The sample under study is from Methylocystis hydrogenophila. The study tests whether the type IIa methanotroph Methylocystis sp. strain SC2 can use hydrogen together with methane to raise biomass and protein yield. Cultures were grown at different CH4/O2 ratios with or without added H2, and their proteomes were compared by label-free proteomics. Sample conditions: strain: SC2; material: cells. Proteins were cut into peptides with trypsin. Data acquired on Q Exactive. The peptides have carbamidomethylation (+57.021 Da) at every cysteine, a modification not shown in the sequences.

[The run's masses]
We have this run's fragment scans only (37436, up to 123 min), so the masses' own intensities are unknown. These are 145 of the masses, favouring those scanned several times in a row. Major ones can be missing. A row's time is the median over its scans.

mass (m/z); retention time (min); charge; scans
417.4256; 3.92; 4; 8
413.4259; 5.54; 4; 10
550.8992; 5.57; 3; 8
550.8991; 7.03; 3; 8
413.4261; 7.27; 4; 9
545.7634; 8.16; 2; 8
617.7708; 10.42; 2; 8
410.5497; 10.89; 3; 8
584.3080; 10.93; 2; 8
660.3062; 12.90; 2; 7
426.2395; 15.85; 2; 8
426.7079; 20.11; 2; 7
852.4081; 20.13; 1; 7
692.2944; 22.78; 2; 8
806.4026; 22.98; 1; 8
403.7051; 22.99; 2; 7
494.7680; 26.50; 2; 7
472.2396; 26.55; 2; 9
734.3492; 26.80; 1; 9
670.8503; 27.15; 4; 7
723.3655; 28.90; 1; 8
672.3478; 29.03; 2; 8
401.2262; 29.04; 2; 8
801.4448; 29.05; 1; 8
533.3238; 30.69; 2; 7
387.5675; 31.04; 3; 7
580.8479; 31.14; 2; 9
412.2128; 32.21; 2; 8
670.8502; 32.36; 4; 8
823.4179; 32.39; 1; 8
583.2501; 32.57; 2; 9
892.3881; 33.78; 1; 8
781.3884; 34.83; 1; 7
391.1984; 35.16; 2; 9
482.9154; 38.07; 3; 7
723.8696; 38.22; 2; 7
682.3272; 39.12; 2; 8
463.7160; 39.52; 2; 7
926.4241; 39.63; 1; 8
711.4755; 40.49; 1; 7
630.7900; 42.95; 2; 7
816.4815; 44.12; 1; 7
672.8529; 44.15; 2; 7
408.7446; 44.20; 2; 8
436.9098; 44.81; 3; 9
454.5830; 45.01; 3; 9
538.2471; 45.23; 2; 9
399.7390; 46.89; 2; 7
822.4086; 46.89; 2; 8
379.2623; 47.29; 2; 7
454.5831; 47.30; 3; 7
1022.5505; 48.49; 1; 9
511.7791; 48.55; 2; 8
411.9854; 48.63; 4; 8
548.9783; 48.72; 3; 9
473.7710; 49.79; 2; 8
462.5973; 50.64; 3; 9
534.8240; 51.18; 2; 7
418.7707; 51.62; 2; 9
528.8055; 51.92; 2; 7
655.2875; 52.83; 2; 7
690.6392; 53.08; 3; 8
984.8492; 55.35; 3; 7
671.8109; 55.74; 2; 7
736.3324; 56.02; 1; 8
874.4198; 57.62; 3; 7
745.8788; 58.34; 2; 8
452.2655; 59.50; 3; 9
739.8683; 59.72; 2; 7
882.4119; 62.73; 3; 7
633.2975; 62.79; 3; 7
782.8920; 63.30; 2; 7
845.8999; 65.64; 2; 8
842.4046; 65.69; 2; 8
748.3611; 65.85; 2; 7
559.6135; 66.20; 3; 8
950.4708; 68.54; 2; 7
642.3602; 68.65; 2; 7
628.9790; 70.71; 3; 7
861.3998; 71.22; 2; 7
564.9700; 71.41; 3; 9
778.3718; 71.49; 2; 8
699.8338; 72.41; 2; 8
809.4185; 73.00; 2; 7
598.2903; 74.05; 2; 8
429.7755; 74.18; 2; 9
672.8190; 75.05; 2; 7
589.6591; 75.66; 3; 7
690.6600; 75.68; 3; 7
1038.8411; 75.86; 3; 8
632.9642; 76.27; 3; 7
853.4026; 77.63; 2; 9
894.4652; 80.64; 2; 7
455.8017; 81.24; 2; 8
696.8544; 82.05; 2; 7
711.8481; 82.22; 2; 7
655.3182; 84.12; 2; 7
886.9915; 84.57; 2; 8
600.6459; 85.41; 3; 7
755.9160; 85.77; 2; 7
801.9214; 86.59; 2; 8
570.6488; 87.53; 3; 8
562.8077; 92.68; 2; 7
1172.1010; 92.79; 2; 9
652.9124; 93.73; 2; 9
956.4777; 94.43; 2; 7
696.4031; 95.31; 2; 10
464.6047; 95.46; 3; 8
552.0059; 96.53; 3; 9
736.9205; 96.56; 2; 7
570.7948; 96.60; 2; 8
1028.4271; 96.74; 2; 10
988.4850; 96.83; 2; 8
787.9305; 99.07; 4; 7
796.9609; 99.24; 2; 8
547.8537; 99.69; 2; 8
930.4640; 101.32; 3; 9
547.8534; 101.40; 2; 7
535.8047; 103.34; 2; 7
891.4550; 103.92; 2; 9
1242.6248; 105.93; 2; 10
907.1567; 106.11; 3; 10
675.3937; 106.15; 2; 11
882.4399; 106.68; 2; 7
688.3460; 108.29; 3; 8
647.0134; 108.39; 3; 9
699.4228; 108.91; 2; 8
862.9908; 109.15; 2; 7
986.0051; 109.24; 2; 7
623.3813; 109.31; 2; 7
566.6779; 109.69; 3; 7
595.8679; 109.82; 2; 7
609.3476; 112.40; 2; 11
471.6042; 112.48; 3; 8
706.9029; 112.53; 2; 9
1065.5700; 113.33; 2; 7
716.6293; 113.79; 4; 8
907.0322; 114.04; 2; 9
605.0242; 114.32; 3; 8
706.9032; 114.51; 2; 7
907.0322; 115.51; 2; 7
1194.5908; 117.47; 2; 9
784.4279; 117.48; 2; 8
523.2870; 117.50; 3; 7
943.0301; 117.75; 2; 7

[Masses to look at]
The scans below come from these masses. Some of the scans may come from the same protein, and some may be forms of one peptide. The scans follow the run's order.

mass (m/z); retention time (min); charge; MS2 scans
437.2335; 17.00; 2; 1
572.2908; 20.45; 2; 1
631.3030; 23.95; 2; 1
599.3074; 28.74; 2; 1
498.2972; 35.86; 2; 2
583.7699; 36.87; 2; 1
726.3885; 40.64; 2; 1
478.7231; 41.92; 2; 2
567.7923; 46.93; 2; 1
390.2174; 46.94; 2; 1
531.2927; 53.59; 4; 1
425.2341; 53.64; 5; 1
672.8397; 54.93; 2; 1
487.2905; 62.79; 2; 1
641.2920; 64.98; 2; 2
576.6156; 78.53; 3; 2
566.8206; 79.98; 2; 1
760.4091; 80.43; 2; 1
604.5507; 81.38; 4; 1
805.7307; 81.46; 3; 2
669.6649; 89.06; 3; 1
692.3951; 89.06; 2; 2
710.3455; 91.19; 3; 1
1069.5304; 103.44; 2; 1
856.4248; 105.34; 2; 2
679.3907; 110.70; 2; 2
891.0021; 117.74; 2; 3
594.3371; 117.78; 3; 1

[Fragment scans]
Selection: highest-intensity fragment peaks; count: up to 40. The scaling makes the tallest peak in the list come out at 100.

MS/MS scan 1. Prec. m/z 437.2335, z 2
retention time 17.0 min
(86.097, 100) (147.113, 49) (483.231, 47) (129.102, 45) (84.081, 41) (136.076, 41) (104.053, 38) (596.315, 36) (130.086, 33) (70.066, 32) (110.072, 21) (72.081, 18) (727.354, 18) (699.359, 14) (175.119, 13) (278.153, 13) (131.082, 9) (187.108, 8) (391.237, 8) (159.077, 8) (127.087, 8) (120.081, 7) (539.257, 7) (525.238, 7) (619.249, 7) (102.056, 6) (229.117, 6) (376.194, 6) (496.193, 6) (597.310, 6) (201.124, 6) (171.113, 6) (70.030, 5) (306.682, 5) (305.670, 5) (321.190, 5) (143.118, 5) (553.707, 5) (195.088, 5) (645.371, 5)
Ion assignments: 147.113 -> y1 +K; 278.153 -> y2 +M; 391.237 -> y3 +L; 483.231 -> b4; 596.315 -> b5 +L; 727.354 -> b6 +M; 129.102 -> y1-H2O; 130.086 -> y1-NH3; 699.359 -> a6; 201.124 -> int(DL-CO); 229.117 -> int(DL); 70.066 -> imm. P; 84.081 -> imm. K-NH3; 86.097 -> imm. L/I; 104.053 -> imm. M
Proposed peptides:
* RNPDLMK, probability 0.90
Protein: Signal recognition particle protein (ffh, A0A3G8M9T3, Methylocystis rosea)

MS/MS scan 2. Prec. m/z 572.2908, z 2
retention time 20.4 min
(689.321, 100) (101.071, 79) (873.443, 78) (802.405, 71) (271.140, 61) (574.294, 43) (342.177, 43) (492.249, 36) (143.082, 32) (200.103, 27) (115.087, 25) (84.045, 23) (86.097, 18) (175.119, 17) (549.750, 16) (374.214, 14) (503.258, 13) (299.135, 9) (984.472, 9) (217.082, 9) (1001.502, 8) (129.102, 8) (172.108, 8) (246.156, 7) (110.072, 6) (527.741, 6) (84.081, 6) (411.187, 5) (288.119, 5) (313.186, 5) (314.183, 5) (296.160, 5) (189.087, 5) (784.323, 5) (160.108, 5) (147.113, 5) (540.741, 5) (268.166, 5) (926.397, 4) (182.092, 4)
Ion assignments: 175.119 -> y1 +R; 246.156 -> y2 +A; 374.214 -> y3 +Q; 503.258 -> y4 +E; 574.294 -> y5 +A; 689.321 -> y6 +D; 802.405 -> y7 +I; 873.443 -> y8 +A; 1001.502 -> y9 +Q; 143.082 -> b2 +AA; 271.140 -> b3 +Q; 342.177 -> b4 +A; 984.472 -> y9-NH3; 492.249 -> y9-H2O++; 115.087 -> a2; 314.183 -> a4; 172.108 -> int(AQ-CO); 200.103 -> int(AQ); 313.186 -> int(QAI); 84.045 -> imm. E-H2O; 86.097 -> imm. L/I; 101.071 -> imm. Q
Proposed peptides:
* AAQAIDAEQAR, probability 0.99
Protein: Signal recognition particle protein (ffh, A0A3G8M9T3, Methylocystis rosea)

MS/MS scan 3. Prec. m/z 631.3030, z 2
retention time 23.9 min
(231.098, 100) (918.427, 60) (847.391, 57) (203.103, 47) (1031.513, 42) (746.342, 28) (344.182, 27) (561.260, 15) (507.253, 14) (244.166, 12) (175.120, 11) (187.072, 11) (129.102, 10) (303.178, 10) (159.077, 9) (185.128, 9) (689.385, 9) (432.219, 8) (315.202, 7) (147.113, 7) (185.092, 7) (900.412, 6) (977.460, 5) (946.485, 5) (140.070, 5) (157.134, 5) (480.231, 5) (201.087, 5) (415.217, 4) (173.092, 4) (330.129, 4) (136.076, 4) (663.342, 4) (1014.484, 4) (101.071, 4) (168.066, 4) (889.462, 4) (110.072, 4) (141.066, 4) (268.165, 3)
Ion assignments: 175.120 -> y1 +R; 303.178 -> y3 +GA; 432.219 -> y4 +E; 561.260 -> y5 +E; 746.342 -> y7 +NA; 847.391 -> y8 +T; 918.427 -> y9 +A; 1031.513 -> y10 +L; 231.098 -> b2 +TE; 344.182 -> b3 +L; 415.217 -> b4 +A; 900.412 -> y9-H2O; 1014.484 -> y10-NH3; 507.253 -> y10-H2O++; 203.103 -> a2; 157.134 -> int(LA-CO); 159.077 -> int(EG-CO); 173.092 -> int(AT); 185.128 -> int(LA); 187.072 -> int(EG); 201.087 -> int(AE); 330.129 -> int(AEE)
Proposed peptides:
* TELATNAEEGAR, probability 0.99
Protein: MBL fold metallo-hydrolase (EHO51_17870, A0A3G8MD09, Methylocystis rosea)

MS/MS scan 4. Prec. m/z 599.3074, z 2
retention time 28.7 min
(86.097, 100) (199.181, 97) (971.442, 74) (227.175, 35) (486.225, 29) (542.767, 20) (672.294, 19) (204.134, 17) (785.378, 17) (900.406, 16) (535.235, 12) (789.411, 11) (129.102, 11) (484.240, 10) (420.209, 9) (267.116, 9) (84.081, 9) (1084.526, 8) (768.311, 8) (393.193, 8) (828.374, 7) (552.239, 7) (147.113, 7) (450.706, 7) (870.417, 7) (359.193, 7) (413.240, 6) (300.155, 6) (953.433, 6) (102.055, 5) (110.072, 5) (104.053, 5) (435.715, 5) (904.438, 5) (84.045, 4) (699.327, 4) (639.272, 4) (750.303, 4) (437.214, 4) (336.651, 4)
Ion assignments: no assignments
Proposed peptides: unknown

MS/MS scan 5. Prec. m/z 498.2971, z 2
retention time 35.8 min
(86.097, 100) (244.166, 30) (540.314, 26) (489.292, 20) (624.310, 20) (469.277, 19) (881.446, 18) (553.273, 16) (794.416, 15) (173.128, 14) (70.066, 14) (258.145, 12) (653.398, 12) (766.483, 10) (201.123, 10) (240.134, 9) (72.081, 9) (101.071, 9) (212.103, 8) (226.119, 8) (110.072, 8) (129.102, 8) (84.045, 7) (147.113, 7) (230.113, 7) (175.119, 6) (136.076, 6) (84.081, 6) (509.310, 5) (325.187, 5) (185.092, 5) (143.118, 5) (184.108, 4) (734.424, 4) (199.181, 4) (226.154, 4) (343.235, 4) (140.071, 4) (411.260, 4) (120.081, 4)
Ion assignments: 147.113 -> y1 +K; 244.166 -> y2 +P; 469.277 -> y4 +PQ; 540.314 -> y5 +A; 653.398 -> y6 +I; 766.483 -> y7 +L; 230.113 -> b2 +QT; 129.102 -> y1-H2O; 226.154 -> y2-H2O; 212.103 -> b2-H2O; 325.187 -> b3-H2O; 509.310 -> b5-H2O; 734.424 -> b7-H2O; 101.071 -> a1; 489.292 -> precursor-H2O++; 226.119 -> int(PQ); 70.066 -> imm. P; 84.045 -> imm. Q-NH3; 84.081 -> imm. K-NH3; 86.097 -> imm. L/I
Proposed peptides:
* QTLIAPQPK, probability 0.99
Protein: NADH-quinone oxidoreductase subunit B (nuoB, A0ABX6EH06, Methylocystis rosea)

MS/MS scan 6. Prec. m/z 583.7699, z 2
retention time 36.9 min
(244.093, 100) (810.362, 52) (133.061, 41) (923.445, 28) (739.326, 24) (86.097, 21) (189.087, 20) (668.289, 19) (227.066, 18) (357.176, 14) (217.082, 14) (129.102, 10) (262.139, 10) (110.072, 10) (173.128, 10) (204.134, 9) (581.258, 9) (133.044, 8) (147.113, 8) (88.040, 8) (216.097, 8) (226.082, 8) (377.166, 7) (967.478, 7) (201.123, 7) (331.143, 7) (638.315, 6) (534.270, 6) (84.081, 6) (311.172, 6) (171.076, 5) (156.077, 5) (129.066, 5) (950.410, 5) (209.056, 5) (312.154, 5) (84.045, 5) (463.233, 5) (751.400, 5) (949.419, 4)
Ion assignments: 147.113 -> y1 +K; 262.139 -> y2 +D; 377.166 -> y3 +D; 581.258 -> y5 +GF; 668.289 -> y6 +S; 739.326 -> y7 +A; 810.362 -> y8 +A; 923.445 -> y9 +I; 244.093 -> b2 +DQ; 357.176 -> b3 +I; 129.102 -> y1-H2O; 226.082 -> b2-H2O; 227.066 -> b2-NH3; 88.040 -> a1; 216.097 -> a2; 84.045 -> imm. Q-NH3; 84.081 -> imm. K-NH3; 86.097 -> imm. L/I
Proposed peptides:
* DQIAASGFDDK, probability 0.99
Protein: Signal recognition particle protein (ffh, A0A3G8M9T3, Methylocystis rosea)

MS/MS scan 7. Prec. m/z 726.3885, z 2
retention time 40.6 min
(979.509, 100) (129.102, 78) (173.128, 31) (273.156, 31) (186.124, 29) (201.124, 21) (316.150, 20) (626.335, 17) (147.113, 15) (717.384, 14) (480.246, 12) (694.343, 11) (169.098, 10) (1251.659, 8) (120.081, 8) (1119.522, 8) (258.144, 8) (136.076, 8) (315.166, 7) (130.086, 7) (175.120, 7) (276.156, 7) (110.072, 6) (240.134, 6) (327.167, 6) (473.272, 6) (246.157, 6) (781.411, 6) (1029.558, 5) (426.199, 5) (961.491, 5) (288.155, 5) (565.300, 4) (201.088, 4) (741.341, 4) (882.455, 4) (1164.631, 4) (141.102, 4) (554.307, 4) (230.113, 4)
Ion assignments: 147.113 -> y1 +K; 276.156 -> y2 +E; 480.246 -> y4 +GF; 781.411 -> y7 +STI; 882.455 -> y8 +T; 979.509 -> y9 +P; 554.307 -> y10++ +K; 1164.631 -> y11 +G; 1251.659 -> y12 +S; 626.335 -> y12++; 201.124 -> b2 +SL; 288.155 -> b3 +S; 473.272 -> b5 +GK; 1029.558 -> b11; 129.102 -> y1-H2O; 130.086 -> y1-NH3; 258.144 -> y2-H2O; 961.491 -> y9-H2O; 327.167 -> b4-H2O; 173.128 -> a2; 717.384 -> precursor-H2O++; 186.124 -> int(GK); 273.156 -> int(SGK); 120.081 -> imm. F
Proposed peptides:
* SLSGKPTSTIGFEK, probability 0.99
Protein: MBL fold metallo-hydrolase (EHO51_17870, A0A3G8MD09, Methylocystis rosea)

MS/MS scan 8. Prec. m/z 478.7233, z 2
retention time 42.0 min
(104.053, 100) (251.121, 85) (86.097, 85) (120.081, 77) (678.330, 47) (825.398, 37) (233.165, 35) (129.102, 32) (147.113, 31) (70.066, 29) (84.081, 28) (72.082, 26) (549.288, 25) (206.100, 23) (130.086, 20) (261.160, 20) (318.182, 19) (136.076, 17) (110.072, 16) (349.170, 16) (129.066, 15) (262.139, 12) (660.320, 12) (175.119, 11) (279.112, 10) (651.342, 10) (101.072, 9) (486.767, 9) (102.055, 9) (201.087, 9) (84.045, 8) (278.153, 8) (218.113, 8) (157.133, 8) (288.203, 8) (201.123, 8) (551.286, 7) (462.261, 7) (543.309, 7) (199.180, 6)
Ion assignments: 147.113 -> y1 +K; 262.139 -> y2 +D; 349.170 -> y3 +S; 549.288 -> y5 +SL; 678.330 -> y6 +E; 825.398 -> y7 +F; 129.102 -> y1-H2O; 130.086 -> y1-NH3; 660.320 -> y6-H2O; 251.121 -> a2; 201.123 -> int(SL); 84.045 -> imm. E-H2O; 84.081 -> imm. K-NH3; 86.097 -> imm. L/I; 102.055 -> imm. E; 104.053 -> imm. M; 120.081 -> imm. F
Proposed peptides:
* MFESLSDK, probability 0.99
Protein: Signal recognition particle protein (ffh, A0A3G8M9T3, Methylocystis rosea)

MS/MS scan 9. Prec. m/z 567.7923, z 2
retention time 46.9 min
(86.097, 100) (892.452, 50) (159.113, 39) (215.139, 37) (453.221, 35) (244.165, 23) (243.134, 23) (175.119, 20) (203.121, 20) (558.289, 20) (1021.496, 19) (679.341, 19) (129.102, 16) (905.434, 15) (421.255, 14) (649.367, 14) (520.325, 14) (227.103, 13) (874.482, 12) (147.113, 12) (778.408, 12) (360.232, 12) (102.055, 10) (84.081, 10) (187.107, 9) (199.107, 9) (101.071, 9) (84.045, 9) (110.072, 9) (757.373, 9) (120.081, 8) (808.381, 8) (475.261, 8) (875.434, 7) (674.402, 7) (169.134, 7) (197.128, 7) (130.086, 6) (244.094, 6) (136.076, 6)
Ion assignments: 175.119 -> y1 +R; 421.255 -> y3 +FV; 520.325 -> y4 +V; 649.367 -> y5 +E; 778.408 -> y6 +E; 892.452 -> y7 +N; 1021.496 -> y8 +E; 243.134 -> b2 +IE; 875.434 -> y7-NH3; 215.139 -> a2; 244.094 -> int(EN); 84.045 -> imm. E-H2O; 86.097 -> imm. L/I; 102.055 -> imm. E; 120.081 -> imm. F
Proposed peptides:
* IENEEVFVR, probability 0.99
Protein: MBL fold metallo-hydrolase (EHO51_17870, A0A3G8MD09, Methylocystis rosea)

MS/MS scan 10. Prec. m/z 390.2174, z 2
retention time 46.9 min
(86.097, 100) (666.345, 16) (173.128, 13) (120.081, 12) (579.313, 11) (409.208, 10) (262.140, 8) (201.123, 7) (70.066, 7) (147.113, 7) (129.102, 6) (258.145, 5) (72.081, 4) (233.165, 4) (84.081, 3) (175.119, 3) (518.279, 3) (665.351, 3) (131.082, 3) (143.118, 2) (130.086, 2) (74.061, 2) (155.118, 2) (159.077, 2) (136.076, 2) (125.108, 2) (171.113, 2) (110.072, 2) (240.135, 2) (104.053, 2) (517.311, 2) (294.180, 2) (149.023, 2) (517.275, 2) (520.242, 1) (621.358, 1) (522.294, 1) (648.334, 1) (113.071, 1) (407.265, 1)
Ion assignments: 147.113 -> y1 +K; 262.140 -> y2 +D; 409.208 -> y3 +F; 522.294 -> y4 +I; 579.313 -> y5 +G; 666.345 -> y6 +S; 201.123 -> b2 +LS; 258.145 -> b3 +G; 129.102 -> y1-H2O; 130.086 -> y1-NH3; 648.334 -> y6-H2O; 240.135 -> b3-H2O; 173.128 -> a2; 143.118 -> int(GI-CO); 171.113 -> int(GI); 84.081 -> imm. K-NH3; 86.097 -> imm. L/I; 120.081 -> imm. F
Proposed peptides:
* LSGIFDK, probability 0.99
Protein: Signal recognition particle protein (ffh, A0A3G8M9T3, Methylocystis rosea)

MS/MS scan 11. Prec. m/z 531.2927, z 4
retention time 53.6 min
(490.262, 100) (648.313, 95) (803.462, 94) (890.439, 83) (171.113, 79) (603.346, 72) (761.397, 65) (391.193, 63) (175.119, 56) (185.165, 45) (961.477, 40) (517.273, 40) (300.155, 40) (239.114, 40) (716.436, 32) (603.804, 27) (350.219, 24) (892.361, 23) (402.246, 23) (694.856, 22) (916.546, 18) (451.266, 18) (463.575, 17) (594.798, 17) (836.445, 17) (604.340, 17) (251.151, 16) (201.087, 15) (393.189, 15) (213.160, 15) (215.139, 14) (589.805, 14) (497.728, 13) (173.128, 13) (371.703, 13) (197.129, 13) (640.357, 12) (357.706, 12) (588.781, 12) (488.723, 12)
Ion assignments: 175.119 -> y1 +R; 391.193 -> y3 +TD; 490.262 -> y4 +V; 603.346 -> y5 +L; 716.436 -> y6 +L; 803.462 -> y7 +S; 916.546 -> y8 +I; 640.357 -> y11++ +PEH; 836.445 -> y15++; 213.160 -> b2 +VL; 350.219 -> b3 +H; 451.266 -> b4 +T; 371.703 -> b7++ +PGH; 603.804 -> b11++; 594.798 -> b11-H2O++; 694.856 -> b13-H2O++; 185.165 -> a2; 239.114 -> int(HT); 251.151 -> int(LH); 393.189 -> int(HTPG)
Proposed peptides:
* VLHTPGHTPEHISLLVTDR, probability 0.90
Protein: MBL fold metallo-hydrolase (EHO51_17870, A0A3G8MD09, Methylocystis rosea)

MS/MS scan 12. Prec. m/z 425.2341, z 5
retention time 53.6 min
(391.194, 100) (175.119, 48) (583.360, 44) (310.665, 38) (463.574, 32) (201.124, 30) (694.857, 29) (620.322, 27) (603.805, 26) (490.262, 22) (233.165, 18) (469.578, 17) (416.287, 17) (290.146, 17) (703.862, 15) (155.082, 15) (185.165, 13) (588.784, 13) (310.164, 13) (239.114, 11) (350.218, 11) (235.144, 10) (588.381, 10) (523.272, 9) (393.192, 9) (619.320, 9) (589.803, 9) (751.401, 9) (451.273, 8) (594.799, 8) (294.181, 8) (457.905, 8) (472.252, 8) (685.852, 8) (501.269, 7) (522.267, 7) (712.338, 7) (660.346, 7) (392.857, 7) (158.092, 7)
The same neutral mass as scan 11, in a different charge state and at about the same time. Shared peaks include scan 11's b3, b11++, y1, y3 and y4.
Ion assignments: 175.119 -> y1 +R; 290.146 -> y2 +D; 391.194 -> y3 +T; 490.262 -> y4 +V; 350.218 -> b3 +VLH; 603.805 -> b11++; 660.346 -> b12++ +I; 703.862 -> b13++ +S; 469.578 -> b13+++; 158.092 -> y1-NH3; 472.252 -> y4-H2O; 594.799 -> b11-H2O++; 694.857 -> b13-H2O++; 751.401 -> b14-H2O++; 185.165 -> a2; 155.082 -> int(PG); 201.124 -> int(IS); 239.114 -> int(HT)
Proposed peptides:
* VLHTPGHTPEHISLLVTDR, probability 0.99
Protein: MBL fold metallo-hydrolase (EHO51_17870, A0A3G8MD09, Methylocystis rosea)

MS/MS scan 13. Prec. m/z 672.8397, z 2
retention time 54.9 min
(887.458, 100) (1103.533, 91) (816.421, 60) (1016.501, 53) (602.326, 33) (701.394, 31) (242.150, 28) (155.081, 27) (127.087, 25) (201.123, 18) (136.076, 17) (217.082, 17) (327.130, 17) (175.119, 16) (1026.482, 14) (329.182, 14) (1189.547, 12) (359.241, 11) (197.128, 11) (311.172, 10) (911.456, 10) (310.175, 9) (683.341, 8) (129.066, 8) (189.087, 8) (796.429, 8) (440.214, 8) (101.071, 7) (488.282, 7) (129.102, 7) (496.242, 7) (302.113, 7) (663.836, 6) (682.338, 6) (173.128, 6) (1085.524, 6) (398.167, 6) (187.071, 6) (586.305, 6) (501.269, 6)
Ion assignments: 175.119 -> y1 +R; 359.241 -> y3 +AL; 488.282 -> y4 +E; 602.326 -> y5 +N; 701.394 -> y6 +V; 816.421 -> y7 +D; 887.458 -> y8 +A; 1016.501 -> y9 +E; 1103.533 -> y10 +S; 129.066 -> b2 +GA; 242.150 -> b3 +L; 329.182 -> b4 +S; 1085.524 -> y10-H2O; 311.172 -> b4-H2O; 440.214 -> b5-H2O; 101.071 -> a2; 663.836 -> precursor-H2O++; 173.128 -> int(LS-CO); 187.071 -> int(AD); 189.087 -> int(SE-CO); 201.123 -> int(LS); 217.082 -> int(SE)
Proposed peptides:
* GALSEADVNEALR, probability 0.99
Protein: Signal recognition particle protein (ffh, A0A3G8M9T3, Methylocystis rosea)

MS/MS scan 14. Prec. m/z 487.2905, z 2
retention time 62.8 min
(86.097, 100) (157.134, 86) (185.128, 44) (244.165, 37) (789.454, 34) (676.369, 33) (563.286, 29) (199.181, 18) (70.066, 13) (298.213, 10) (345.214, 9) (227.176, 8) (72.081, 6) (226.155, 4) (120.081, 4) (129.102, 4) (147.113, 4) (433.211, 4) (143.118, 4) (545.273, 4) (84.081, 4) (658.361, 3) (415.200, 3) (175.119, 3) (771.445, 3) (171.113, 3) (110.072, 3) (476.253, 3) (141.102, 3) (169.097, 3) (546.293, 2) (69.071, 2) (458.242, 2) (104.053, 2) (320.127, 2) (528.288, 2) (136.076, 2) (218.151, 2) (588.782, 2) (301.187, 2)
Ion assignments: 147.113 -> y1 +K; 244.165 -> y2 +P; 345.214 -> y3 +T; 476.253 -> y4 +M; 563.286 -> y5 +S; 676.369 -> y6 +L; 789.454 -> y7 +I; 185.128 -> b2 +AI; 298.213 -> b3 +I; 129.102 -> y1-H2O; 226.155 -> y2-H2O; 458.242 -> y4-H2O; 545.273 -> y5-H2O; 658.361 -> y6-H2O; 771.445 -> y7-H2O; 157.134 -> a2; 199.181 -> int(II-CO); 227.176 -> int(II); 320.127 -> int(SMT); 433.211 -> int(LSMT); 70.066 -> imm. P; 84.081 -> imm. K-NH3; 86.097 -> imm. L/I; 104.053 -> imm. M
Proposed peptides:
* AIILSMTPK, probability 0.99
Protein: Signal recognition particle protein (ffh, A0A3G8M9T3, Methylocystis rosea)

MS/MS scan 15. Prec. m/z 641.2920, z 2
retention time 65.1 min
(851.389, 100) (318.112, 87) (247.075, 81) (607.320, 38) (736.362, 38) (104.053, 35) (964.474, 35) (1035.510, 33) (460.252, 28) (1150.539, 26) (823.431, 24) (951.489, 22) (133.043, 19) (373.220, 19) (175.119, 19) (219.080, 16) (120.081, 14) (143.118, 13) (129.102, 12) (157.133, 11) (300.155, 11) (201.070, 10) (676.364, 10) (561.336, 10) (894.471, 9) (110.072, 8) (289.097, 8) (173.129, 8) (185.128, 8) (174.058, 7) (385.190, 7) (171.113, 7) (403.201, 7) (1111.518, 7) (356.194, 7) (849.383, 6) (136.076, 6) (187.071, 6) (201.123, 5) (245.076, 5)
Ion assignments: 175.119 -> y1 +R; 373.220 -> y3 +PT; 460.252 -> y4 +S; 607.320 -> y5 +F; 736.362 -> y6 +E; 851.389 -> y7 +D; 964.474 -> y8 +L; 1035.510 -> y9 +A; 1150.539 -> y10 +D; 247.075 -> b2 +MD; 318.112 -> b3 +A; 356.194 -> y3-NH3; 219.080 -> a2; 157.133 -> int(AL-CO); 185.128 -> int(AL); 187.071 -> int(DA); 245.076 -> int(DE); 300.155 -> int(DAL); 104.053 -> imm. M; 120.081 -> imm. F
Proposed peptides:
* MDALDEFSPTR, probability 0.99
Protein: Signal recognition particle protein (ffh, A0A3G8M9T3, Methylocystis rosea)

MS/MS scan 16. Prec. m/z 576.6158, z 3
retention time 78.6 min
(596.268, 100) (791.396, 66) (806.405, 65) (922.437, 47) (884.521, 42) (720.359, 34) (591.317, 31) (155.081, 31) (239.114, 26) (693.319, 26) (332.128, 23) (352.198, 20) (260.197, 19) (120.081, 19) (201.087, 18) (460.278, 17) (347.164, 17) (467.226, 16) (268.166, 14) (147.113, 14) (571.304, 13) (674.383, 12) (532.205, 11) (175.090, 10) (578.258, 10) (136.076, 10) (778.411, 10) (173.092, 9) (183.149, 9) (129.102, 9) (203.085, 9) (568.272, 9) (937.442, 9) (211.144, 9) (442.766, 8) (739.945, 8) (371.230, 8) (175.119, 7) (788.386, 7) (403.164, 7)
Ion assignments: 147.113 -> y1 +K; 260.197 -> y2 +I; 460.278 -> y4 +AE; 591.317 -> y5 +M; 720.359 -> y6 +E; 791.396 -> y7 +A; 922.437 -> y8 +M; 239.114 -> b2 +TH; 352.198 -> b3 +I; 467.226 -> b4 +D; 596.268 -> b5 +E; 693.319 -> b6 +P; 347.164 -> b6++; 806.405 -> b7 +L; 937.442 -> b8 +M; 129.102 -> y1-H2O; 371.230 -> y3-H2O; 578.258 -> b5-H2O; 788.386 -> b7-H2O; 568.272 -> a5; 778.411 -> a7; 173.092 -> int(AE-CO); 175.090 -> int(MA-CO); 183.149 -> int(PL-CO); 201.087 -> int(AE); 203.085 -> int(MA); 211.144 -> int(PL); 332.128 -> int(MAE); 403.164 -> int(AEMA)
Proposed peptides:
* THIDEPLMAEMAEIK, probability 0.99
Protein: Signal recognition particle protein (ffh, A0A3G8M9T3, Methylocystis rosea)

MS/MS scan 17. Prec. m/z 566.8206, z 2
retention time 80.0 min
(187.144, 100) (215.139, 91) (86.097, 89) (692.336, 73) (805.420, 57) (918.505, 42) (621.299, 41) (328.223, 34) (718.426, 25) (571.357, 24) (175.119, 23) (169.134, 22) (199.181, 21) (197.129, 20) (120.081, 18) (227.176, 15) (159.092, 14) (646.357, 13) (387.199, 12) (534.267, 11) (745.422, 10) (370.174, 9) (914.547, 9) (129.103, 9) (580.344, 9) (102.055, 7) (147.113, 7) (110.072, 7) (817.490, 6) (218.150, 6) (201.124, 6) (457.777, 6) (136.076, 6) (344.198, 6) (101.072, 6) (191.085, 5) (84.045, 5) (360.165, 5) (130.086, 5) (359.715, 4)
Ion assignments: 175.119 -> y1 +R; 387.199 -> y3 +PD; 534.267 -> y4 +F; 621.299 -> y5 +S; 692.336 -> y6 +A; 805.420 -> y7 +L; 918.505 -> y8 +L; 215.139 -> b2 +TL; 328.223 -> b3 +L; 370.174 -> y3-NH3; 197.129 -> b2-H2O; 187.144 -> a2; 199.181 -> int(LL-CO); 227.176 -> int(LL); 86.097 -> imm. L/I; 120.081 -> imm. F
Proposed peptides:
* TLLLASFPDR, probability 0.99
Protein: Transaldolase (F7D13_06645, A0ABX6EG41, Methylocystis rosea)

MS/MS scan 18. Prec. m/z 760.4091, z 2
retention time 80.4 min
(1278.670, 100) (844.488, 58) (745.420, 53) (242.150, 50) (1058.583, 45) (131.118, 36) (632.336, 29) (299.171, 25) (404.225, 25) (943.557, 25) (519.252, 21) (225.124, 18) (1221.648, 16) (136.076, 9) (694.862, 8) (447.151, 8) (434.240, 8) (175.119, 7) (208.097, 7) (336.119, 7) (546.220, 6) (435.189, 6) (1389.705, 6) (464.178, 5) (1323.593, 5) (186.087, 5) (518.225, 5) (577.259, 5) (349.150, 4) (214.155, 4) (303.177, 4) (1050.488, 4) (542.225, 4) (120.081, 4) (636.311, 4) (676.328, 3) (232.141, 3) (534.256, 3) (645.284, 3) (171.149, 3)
Ion assignments: 175.119 -> y1 +R; 232.141 -> y2 +G; 303.177 -> y3 +A; 404.225 -> y4 +T; 519.252 -> y5 +D; 632.336 -> y6 +L; 745.420 -> y7 +L; 844.488 -> y8 +V; 943.557 -> y9 +V; 1058.583 -> y10 +D; 1221.648 -> y11 +Y; 1278.670 -> y12 +G; 242.150 -> b2 +LQ; 299.171 -> b3 +G; 577.259 -> b5 +YD; 676.328 -> b6 +V; 1389.705 -> y13-NH3; 694.862 -> y13-H2O++; 225.124 -> b2-NH3; 214.155 -> a2; 186.087 -> int(QG); 336.119 -> int(GYD); 349.150 -> int(QGY); 435.189 -> int(GYDV); 464.178 -> int(QGYD); 136.076 -> imm. Y
Proposed peptides:
* LQGYDVVLLDTAGR, probability 0.99
Protein: Signal recognition particle protein (ffh, A0A3G8M9T3, Methylocystis rosea)

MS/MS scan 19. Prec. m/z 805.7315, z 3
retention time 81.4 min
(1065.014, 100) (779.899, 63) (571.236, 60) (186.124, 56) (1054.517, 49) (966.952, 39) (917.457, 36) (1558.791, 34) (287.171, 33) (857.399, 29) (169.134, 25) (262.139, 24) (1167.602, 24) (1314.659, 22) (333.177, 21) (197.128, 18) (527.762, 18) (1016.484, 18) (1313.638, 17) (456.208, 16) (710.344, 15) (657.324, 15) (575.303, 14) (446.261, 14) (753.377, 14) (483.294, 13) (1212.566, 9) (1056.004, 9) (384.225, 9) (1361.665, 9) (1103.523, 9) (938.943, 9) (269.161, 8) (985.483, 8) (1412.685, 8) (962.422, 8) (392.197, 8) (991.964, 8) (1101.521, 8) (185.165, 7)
Ion assignments: 262.139 -> y2 +DK; 333.177 -> y3 +A; 446.261 -> y4 +L; 575.303 -> y5 +E; 917.457 -> y8 +LND; 1054.517 -> y9 +H; 527.762 -> y9++; 1167.602 -> y10 +L; 1314.659 -> y11 +F; 1558.791 -> y13 +PF; 779.899 -> y13++; 966.952 -> y17++; 1016.484 -> y18++ +V; 1065.014 -> y19++ +P; 710.344 -> y19+++; 287.171 -> b3 +TGK; 384.225 -> b4 +P; 483.294 -> b5 +V; 857.399 -> b9; 1101.521 -> b11 +PF; 1361.665 -> b13 +FL; 1056.004 -> y19-H2O++; 269.161 -> b3-H2O; 169.134 -> int(PV-CO); 186.124 -> int(GK); 197.128 -> int(PV); 392.197 -> int(PFF); 456.208 -> int(PVGSD); 571.236 -> int(PVGSDD)
Proposed peptides:
* TGKPVGSDDPFFLHLNDELADK, probability 0.99
Protein: NADH-quinone oxidoreductase subunit B (nuoB, A0ABX6EH06, Methylocystis rosea)

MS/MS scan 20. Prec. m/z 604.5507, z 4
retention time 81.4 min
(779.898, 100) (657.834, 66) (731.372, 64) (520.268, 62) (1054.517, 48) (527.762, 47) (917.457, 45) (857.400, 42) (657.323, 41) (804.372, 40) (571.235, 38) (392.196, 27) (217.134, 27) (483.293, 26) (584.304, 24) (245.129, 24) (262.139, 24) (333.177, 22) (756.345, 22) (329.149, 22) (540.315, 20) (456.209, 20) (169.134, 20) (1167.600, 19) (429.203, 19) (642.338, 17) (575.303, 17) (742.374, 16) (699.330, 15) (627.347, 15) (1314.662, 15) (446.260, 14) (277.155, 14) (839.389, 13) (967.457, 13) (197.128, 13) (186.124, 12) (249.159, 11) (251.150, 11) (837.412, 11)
Same neutral mass as scan 19, at another charge and at about the same time. Recurring here: that scan's y4, y5, y8, y9, y9++, y10, y11 and y13++.
Ion assignments: 262.139 -> y2 +DK; 333.177 -> y3 +A; 446.260 -> y4 +L; 575.303 -> y5 +E; 804.372 -> y7 +ND; 917.457 -> y8 +L; 1054.517 -> y9 +H; 527.762 -> y9++; 1167.600 -> y10 +L; 584.304 -> y10++; 1314.662 -> y11 +F; 657.834 -> y11++; 731.372 -> y12++ +F; 779.898 -> y13++ +P; 520.268 -> y13+++; 837.412 -> y14++ +D; 483.293 -> b5; 540.315 -> b6 +G; 627.347 -> b7 +S; 742.374 -> b8 +D; 857.400 -> b9 +D; 429.203 -> b9++; 839.389 -> b9-H2O; 169.134 -> int(PV-CO); 186.124 -> int(GK); 197.128 -> int(PV); 217.134 -> int(PF-CO); 245.129 -> int(PF); 251.150 -> int(LH); 392.196 -> int(PFF); 456.209 -> int(PVGSD); 571.235 -> int(PVGSDD); 642.338 -> int(PFFLH)
Proposed peptides:
* TGKPVGSDDPFFLHLNDELADK, probability 0.99
Protein: NADH-quinone oxidoreductase subunit B (nuoB, A0ABX6EH06, Methylocystis rosea)

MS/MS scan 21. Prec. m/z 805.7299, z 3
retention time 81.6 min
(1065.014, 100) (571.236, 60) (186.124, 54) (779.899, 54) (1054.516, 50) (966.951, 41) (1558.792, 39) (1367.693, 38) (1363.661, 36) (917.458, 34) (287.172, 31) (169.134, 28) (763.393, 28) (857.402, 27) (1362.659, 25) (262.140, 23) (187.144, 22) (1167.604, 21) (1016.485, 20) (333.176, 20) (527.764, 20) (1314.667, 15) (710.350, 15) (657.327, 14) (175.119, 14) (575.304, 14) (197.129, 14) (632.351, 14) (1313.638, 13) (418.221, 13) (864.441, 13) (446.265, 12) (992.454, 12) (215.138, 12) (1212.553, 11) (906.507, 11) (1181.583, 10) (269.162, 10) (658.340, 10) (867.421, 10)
Same precursor as scan 19 and at about the same time. Shared peaks include that scan's y9++, y10, y11, y13, y13++, y17++, y18++ and y19++.
Ion assignments: 262.140 -> y2 +DK; 333.176 -> y3 +A; 446.265 -> y4 +L; 575.304 -> y5 +E; 917.458 -> y8 +LND; 1054.516 -> y9 +H; 527.764 -> y9++; 1167.604 -> y10 +L; 1314.667 -> y11 +F; 1558.792 -> y13 +PF; 779.899 -> y13++; 966.951 -> y17++; 1016.485 -> y18++ +V; 1065.014 -> y19++ +P; 287.172 -> b3 +TGK; 857.402 -> b9; 269.162 -> b3-H2O; 169.134 -> int(PV-CO); 186.124 -> int(GK); 197.129 -> int(PV); 571.236 -> int(PVGSDD)
Proposed peptides:
* TGKPVGSDDPFFLHLNDELADK, probability 0.99
Protein: NADH-quinone oxidoreductase subunit B (nuoB, A0ABX6EH06, Methylocystis rosea)

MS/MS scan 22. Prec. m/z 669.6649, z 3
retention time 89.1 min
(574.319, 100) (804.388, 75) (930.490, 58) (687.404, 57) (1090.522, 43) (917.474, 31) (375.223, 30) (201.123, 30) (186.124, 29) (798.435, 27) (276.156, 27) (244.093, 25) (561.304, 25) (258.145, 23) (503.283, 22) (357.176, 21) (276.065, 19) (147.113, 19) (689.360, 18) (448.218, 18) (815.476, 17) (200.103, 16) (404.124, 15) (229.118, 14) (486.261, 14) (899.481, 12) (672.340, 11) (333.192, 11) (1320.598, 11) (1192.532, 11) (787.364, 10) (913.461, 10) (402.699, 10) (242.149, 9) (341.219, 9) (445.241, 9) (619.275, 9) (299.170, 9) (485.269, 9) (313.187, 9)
Ion assignments: 147.113 -> y1 +K; 276.156 -> y2 +E; 375.223 -> y3 +V; 503.283 -> y4 +Q; 574.319 -> y5 +A; 687.404 -> y6 +L; 930.490 -> y8 +DQ; 1090.522 -> y9 +C; 186.124 -> b2 +GK; 333.192 -> b3 +F; 448.218 -> b4 +D; 561.304 -> b5 +L; 689.360 -> b6 +Q; 804.388 -> b7 +D; 402.699 -> b7++; 917.474 -> b8 +L; 1192.532 -> b10 +CD; 1320.598 -> b11 +Q; 258.145 -> y2-H2O; 485.269 -> y4-H2O; 486.261 -> y4-NH3; 798.435 -> y7-NH3; 913.461 -> y8-NH3; 672.340 -> b6-NH3; 787.364 -> b7-NH3; 200.103 -> int(AQ); 201.123 -> int(DL-CO); 229.118 -> int(DL); 242.149 -> int(LQ); 244.093 -> int(QD); 276.065 -> int(CD); 299.170 -> int(AQV); 313.187 -> int(QLA); 357.176 -> int(DLQ); 404.124 -> int(CDQ)
Proposed peptides:
* GKFDLQDLCDQLAQVEK, probability 0.99
Protein: Signal recognition particle protein (ffh, A0A3G8M9T3, Methylocystis rosea)

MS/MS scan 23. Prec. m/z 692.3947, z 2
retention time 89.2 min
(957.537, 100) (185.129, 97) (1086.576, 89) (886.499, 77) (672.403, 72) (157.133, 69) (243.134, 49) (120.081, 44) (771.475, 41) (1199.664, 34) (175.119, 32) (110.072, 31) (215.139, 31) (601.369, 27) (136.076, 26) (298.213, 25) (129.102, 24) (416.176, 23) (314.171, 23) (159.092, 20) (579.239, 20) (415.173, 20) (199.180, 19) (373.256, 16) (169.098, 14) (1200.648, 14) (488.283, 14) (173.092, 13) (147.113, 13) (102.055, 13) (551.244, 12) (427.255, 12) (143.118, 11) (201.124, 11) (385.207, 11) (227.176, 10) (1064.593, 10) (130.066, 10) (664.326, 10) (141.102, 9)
Ion assignments: 175.119 -> y1 +R; 373.256 -> y3 +VV; 488.283 -> y4 +D; 601.369 -> y5 +L; 672.403 -> y6 +A; 771.475 -> y7 +V; 886.499 -> y8 +D; 957.537 -> y9 +A; 1086.576 -> y10 +E; 1199.664 -> y11 +L; 185.129 -> b2 +AL; 298.213 -> b3 +L; 427.255 -> b4 +E; 157.133 -> a2; 199.180 -> int(LL-CO); 215.139 -> int(LE-CO); 227.176 -> int(LL); 243.134 -> int(LE); 314.171 -> int(LEA); 102.055 -> imm. E
Proposed peptides:
* ALLEADVALDVVR, probability 0.99
Protein: Signal recognition particle protein (ffh, A0A3G8M9T3, Methylocystis rosea)

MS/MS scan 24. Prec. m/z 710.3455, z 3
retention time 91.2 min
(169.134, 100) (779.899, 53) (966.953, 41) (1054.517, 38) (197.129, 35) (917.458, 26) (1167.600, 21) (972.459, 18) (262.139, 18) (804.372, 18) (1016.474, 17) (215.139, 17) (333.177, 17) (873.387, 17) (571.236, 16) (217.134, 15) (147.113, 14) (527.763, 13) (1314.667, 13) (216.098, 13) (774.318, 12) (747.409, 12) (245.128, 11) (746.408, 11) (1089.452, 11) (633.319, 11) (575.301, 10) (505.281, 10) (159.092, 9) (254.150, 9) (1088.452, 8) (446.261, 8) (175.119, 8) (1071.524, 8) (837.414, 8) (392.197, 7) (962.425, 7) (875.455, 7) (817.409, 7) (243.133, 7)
Compared with scan 21, this peptide measures about 286.15 Da lighter. Recurring here: that scan's y5, y8, y9, y9++, y10, y11, y13++ and y17++. Moved by the same mass: that scan's b9 to 571.236 (b6 here).
Ion assignments: 147.113 -> y1 +K; 262.139 -> y2 +D; 333.177 -> y3 +A; 446.261 -> y4 +L; 575.301 -> y5 +E; 804.372 -> y7 +ND; 917.458 -> y8 +L; 1054.517 -> y9 +H; 527.763 -> y9++; 1167.600 -> y10 +L; 1314.667 -> y11 +F; 779.899 -> y13++ +PF; 837.414 -> y14++ +D; 966.953 -> y17++ +GSD; 197.129 -> b2 +PV; 254.150 -> b3 +G; 571.236 -> b6 +SDD; 962.425 -> b9 +PFF; 169.134 -> a2; 215.139 -> int(EL-CO); 217.134 -> int(PF-CO); 243.133 -> int(EL); 245.128 -> int(PF); 392.197 -> int(PFF); 505.281 -> int(PFFL)
Proposed peptides:
* PVGSDDPFFLHLNDELADK, probability 0.99
Protein: NADH-quinone oxidoreductase subunit B (nuoB, A0ABX6EH06, Methylocystis rosea)

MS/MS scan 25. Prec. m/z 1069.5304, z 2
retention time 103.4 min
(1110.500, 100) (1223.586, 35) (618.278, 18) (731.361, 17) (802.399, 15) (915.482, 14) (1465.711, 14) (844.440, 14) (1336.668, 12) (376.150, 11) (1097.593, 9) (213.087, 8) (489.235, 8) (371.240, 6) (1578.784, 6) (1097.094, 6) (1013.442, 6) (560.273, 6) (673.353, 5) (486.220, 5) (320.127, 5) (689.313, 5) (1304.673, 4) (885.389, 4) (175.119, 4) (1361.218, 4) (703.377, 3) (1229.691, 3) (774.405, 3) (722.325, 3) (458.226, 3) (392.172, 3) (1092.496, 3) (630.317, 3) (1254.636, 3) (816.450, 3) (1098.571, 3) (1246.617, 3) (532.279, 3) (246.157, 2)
Ion assignments: 175.119 -> y1 +R; 392.172 -> y3 +CG; 722.325 -> y7; 885.389 -> y8 +Y; 1013.442 -> y10 +GA; 1110.500 -> y11 +P; 1223.586 -> y12 +L; 1336.668 -> y13 +I; 1465.711 -> y14 +E; 1578.784 -> y15 +L; 560.273 -> b5; 673.353 -> b6 +L; 802.399 -> b7 +E; 915.482 -> b8 +I; 1092.496 -> y11-H2O; 532.279 -> a5; 774.405 -> a7; 213.087 -> int(PD); 376.150 -> int(PDY); 489.235 -> int(LPDY); 618.278 -> int(PDYLE); 731.361 -> int(PDYLEI)
Proposed peptides:
* ALPDYLEILPGAYSGSVCGR, probability 0.99
Protein: MBL fold metallo-hydrolase (EHO51_17870, A0A3G8MD09, Methylocystis rosea)

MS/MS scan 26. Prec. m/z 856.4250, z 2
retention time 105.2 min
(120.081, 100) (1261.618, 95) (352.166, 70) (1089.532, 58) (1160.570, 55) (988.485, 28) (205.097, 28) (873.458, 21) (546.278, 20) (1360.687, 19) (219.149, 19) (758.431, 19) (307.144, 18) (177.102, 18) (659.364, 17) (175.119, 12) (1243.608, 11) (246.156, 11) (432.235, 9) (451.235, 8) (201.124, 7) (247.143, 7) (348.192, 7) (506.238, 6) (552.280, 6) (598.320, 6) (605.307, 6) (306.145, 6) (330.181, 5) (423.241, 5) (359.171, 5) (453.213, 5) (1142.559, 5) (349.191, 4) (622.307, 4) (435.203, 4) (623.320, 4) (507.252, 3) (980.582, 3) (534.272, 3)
Ion assignments: 175.119 -> y1 +R; 246.156 -> y2 +A; 432.235 -> y3 +W; 546.278 -> y4 +N; 659.364 -> y5 +I; 758.431 -> y6 +V; 873.458 -> y7 +D; 988.485 -> y8 +D; 1089.532 -> y9 +T; 1160.570 -> y10 +A; 1261.618 -> y11 +T; 1360.687 -> y12 +V; 205.097 -> b2 +GF; 352.166 -> b3 +F; 451.235 -> b4 +V; 552.280 -> b5 +T; 623.320 -> b6 +A; 1142.559 -> y10-H2O; 1243.608 -> y11-H2O; 622.307 -> y11-H2O++; 534.272 -> b5-H2O; 605.307 -> b6-H2O; 177.102 -> a2; 423.241 -> a4; 201.124 -> int(VT); 219.149 -> int(FV-CO); 247.143 -> int(FV); 330.181 -> int(FVT-H2O); 348.192 -> int(FVT); 120.081 -> imm. F
Proposed peptides:
* GFFVTATDDVINWAR, probability 0.99
Protein: NADH-quinone oxidoreductase subunit B (nuoB, A0ABX6EH06, Methylocystis rosea)

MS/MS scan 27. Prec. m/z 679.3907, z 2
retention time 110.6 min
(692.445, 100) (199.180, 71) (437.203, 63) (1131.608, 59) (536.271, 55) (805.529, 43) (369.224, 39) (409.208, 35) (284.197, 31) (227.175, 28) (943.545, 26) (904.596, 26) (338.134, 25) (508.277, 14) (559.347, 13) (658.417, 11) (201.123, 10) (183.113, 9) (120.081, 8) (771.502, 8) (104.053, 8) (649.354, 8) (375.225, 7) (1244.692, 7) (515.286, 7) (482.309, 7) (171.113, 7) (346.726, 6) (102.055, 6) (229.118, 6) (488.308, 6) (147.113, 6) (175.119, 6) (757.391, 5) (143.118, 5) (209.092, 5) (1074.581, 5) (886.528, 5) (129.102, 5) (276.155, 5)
Ion assignments: 147.113 -> y1 +K; 276.155 -> y2 +E; 375.225 -> y3 +V; 488.308 -> y4 +L; 559.347 -> y5 +A; 658.417 -> y6 +V; 771.502 -> y7 +I; 886.528 -> y8 +D; 943.545 -> y9 +G; 1074.581 -> y10 +M; 1131.608 -> y11 +G; 1244.692 -> y12 +L; 227.175 -> b2 +IL; 284.197 -> b3 +G; 129.102 -> y1-H2O; 199.180 -> a2; 102.055 -> imm. E; 104.053 -> imm. M
Proposed peptides:
* ILGMGDIVALVEK, probability 0.99
Protein: Signal recognition particle protein (ffh, A0A3G8M9T3, Methylocystis rosea)
Probable second peptide in the scan: QPEVVLPILPPR [z=2] - 175.119 -> y1; 369.224 -> y3; 482.309 -> y4; 692.445 -> y6; 805.529 -> y7; 904.596 -> y8

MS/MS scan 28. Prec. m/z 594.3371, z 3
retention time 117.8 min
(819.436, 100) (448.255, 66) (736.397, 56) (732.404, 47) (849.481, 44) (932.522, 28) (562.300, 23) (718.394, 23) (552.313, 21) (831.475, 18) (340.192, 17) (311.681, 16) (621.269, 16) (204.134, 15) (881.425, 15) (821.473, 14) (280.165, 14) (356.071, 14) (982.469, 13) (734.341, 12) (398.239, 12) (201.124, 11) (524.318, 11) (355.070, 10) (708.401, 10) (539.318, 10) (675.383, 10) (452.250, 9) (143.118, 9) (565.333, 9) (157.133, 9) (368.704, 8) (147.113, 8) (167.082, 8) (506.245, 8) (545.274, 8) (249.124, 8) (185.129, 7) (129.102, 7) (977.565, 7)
Ion assignments: 147.113 -> y1 +K; 204.134 -> y2 +G; 448.255 -> y4 +PF; 562.300 -> y5 +N; 675.383 -> y6 +L; 732.404 -> y7 +G; 819.436 -> y8 +S; 932.522 -> y9 +L; 452.250 -> b5; 565.333 -> b6 +L; 736.397 -> b9 +GGG; 849.481 -> b10 +L; 129.102 -> y1-H2O; 545.274 -> y5-NH3; 167.082 -> b2-H2O; 280.165 -> b3-H2O; 718.394 -> b9-H2O; 831.475 -> b10-H2O; 708.401 -> a9; 201.124 -> int(SL)
Proposed peptides:
* PSLPGLGGGLLSGLNPFGK, probability 0.99
Protein: Signal recognition particle protein (ffh, A0A3G8M9T3, Methylocystis rosea)

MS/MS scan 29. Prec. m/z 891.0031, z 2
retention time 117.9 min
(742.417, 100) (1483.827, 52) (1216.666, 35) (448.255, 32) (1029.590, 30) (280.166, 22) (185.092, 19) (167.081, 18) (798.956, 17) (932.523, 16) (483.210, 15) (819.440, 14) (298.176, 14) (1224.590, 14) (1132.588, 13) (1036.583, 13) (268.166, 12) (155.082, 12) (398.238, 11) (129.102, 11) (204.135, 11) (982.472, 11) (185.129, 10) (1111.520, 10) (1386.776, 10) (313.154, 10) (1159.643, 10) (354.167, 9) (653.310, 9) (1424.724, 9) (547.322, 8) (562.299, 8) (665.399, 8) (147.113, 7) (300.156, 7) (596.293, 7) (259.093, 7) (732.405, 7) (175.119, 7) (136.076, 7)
The same neutral mass as scan 28, in a different charge state and at about the same time. Recurring here: that scan's y1, y2, y4, y5, y7, y8 and y9.
Ion assignments: 147.113 -> y1 +K; 204.135 -> y2 +G; 448.255 -> y4 +PF; 562.299 -> y5 +N; 732.405 -> y7 +GL; 819.440 -> y8 +S; 932.523 -> y9 +L; 1159.643 -> y12 +GGL; 1216.666 -> y13 +G; 1386.776 -> y15 +GL; 1483.827 -> y16 +P; 742.417 -> y16++; 798.956 -> y17++ +L; 185.092 -> b2 +PS; 298.176 -> b3 +L; 129.102 -> y1-H2O; 167.081 -> b2-H2O; 280.166 -> b3-H2O; 547.322 -> b6-H2O; 155.082 -> int(PG); 268.166 -> int(LPG)
Proposed peptides:
* PSLPGLGGGLLSGLNPFGK, probability 0.99
Protein: Signal recognition particle protein (ffh, A0A3G8M9T3, Methylocystis rosea)

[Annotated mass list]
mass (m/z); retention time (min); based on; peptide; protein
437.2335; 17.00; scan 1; RNPDLMK; ffh
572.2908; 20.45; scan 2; AAQAIDAEQAR; ffh
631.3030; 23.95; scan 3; TELATNAEEGAR; MBL fold metallo-hydrolase (A0A3G8MD09)
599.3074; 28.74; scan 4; unknown; -
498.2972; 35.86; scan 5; QTLIAPQPK; nuoB
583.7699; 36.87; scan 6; DQIAASGFDDK; ffh
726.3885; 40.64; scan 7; SLSGKPTSTIGFEK; MBL fold metallo-hydrolase (A0A3G8MD09)
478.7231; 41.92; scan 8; MFESLSDK; ffh
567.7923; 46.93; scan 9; IENEEVFVR; MBL fold metallo-hydrolase (A0A3G8MD09)
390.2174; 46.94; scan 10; LSGIFDK; ffh
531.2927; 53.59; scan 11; VLHTPGHTPEHISLLVTDR; MBL fold metallo-hydrolase (A0A3G8MD09)
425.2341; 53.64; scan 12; VLHTPGHTPEHISLLVTDR; MBL fold metallo-hydrolase (A0A3G8MD09)
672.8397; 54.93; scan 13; GALSEADVNEALR; ffh
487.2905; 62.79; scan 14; AIILSMTPK; ffh
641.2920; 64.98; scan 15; MDALDEFSPTR; ffh
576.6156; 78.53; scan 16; THIDEPLMAEMAEIK; ffh
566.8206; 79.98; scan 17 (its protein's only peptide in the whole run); TLLLASFPDR; Transaldolase (A0ABX6EG41) (rests on one peptide)
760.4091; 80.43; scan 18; LQGYDVVLLDTAGR; ffh
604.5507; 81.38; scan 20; TGKPVGSDDPFFLHLNDELADK; nuoB
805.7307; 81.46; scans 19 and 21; TGKPVGSDDPFFLHLNDELADK; nuoB
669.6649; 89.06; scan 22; GKFDLQDLCDQLAQVEK; ffh
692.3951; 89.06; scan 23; ALLEADVALDVVR; ffh
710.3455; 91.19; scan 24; PVGSDDPFFLHLNDELADK; nuoB
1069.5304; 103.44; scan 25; ALPDYLEILPGAYSGSVCGR; MBL fold metallo-hydrolase (A0A3G8MD09)
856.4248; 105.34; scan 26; GFFVTATDDVINWAR; nuoB
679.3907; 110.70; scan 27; ILGMGDIVALVEK; ffh
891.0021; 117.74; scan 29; PSLPGLGGGLLSGLNPFGK; ffh
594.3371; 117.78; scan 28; PSLPGLGGGLLSGLNPFGK; ffh

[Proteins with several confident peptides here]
- Scans 1, 2, 6, 8, 10, 13, 14, 15, 16, 18, 22, 23, 27, 28 and 29: 14 peptides of Signal recognition particle protein (ffh, A0A3G8M9T3, Methylocystis rosea). These scans cover residues 1-15, 20-32, 37-49, 181-209, 279-289, 294-317, 326-342, 361-371, 378-386, 389-395 and 492-510 of its 512 residues.
- Scans 3, 7, 9, 11, 12 and 25: 5 peptides of MBL fold metallo-hydrolase (EHO51_17870, A0A3G8MD09, Methylocystis rosea). These scans cover residues 106-124, 147-158, 169-202 and 210-218 of its 246 residues.
- Scans 5, 19, 20, 21, 24 and 26: 4 peptides of NADH-quinone oxidoreductase subunit B (nuoB, A0ABX6EH06, Methylocystis rosea). These scans cover residues 11-19 and 26-62 of its 196 residues.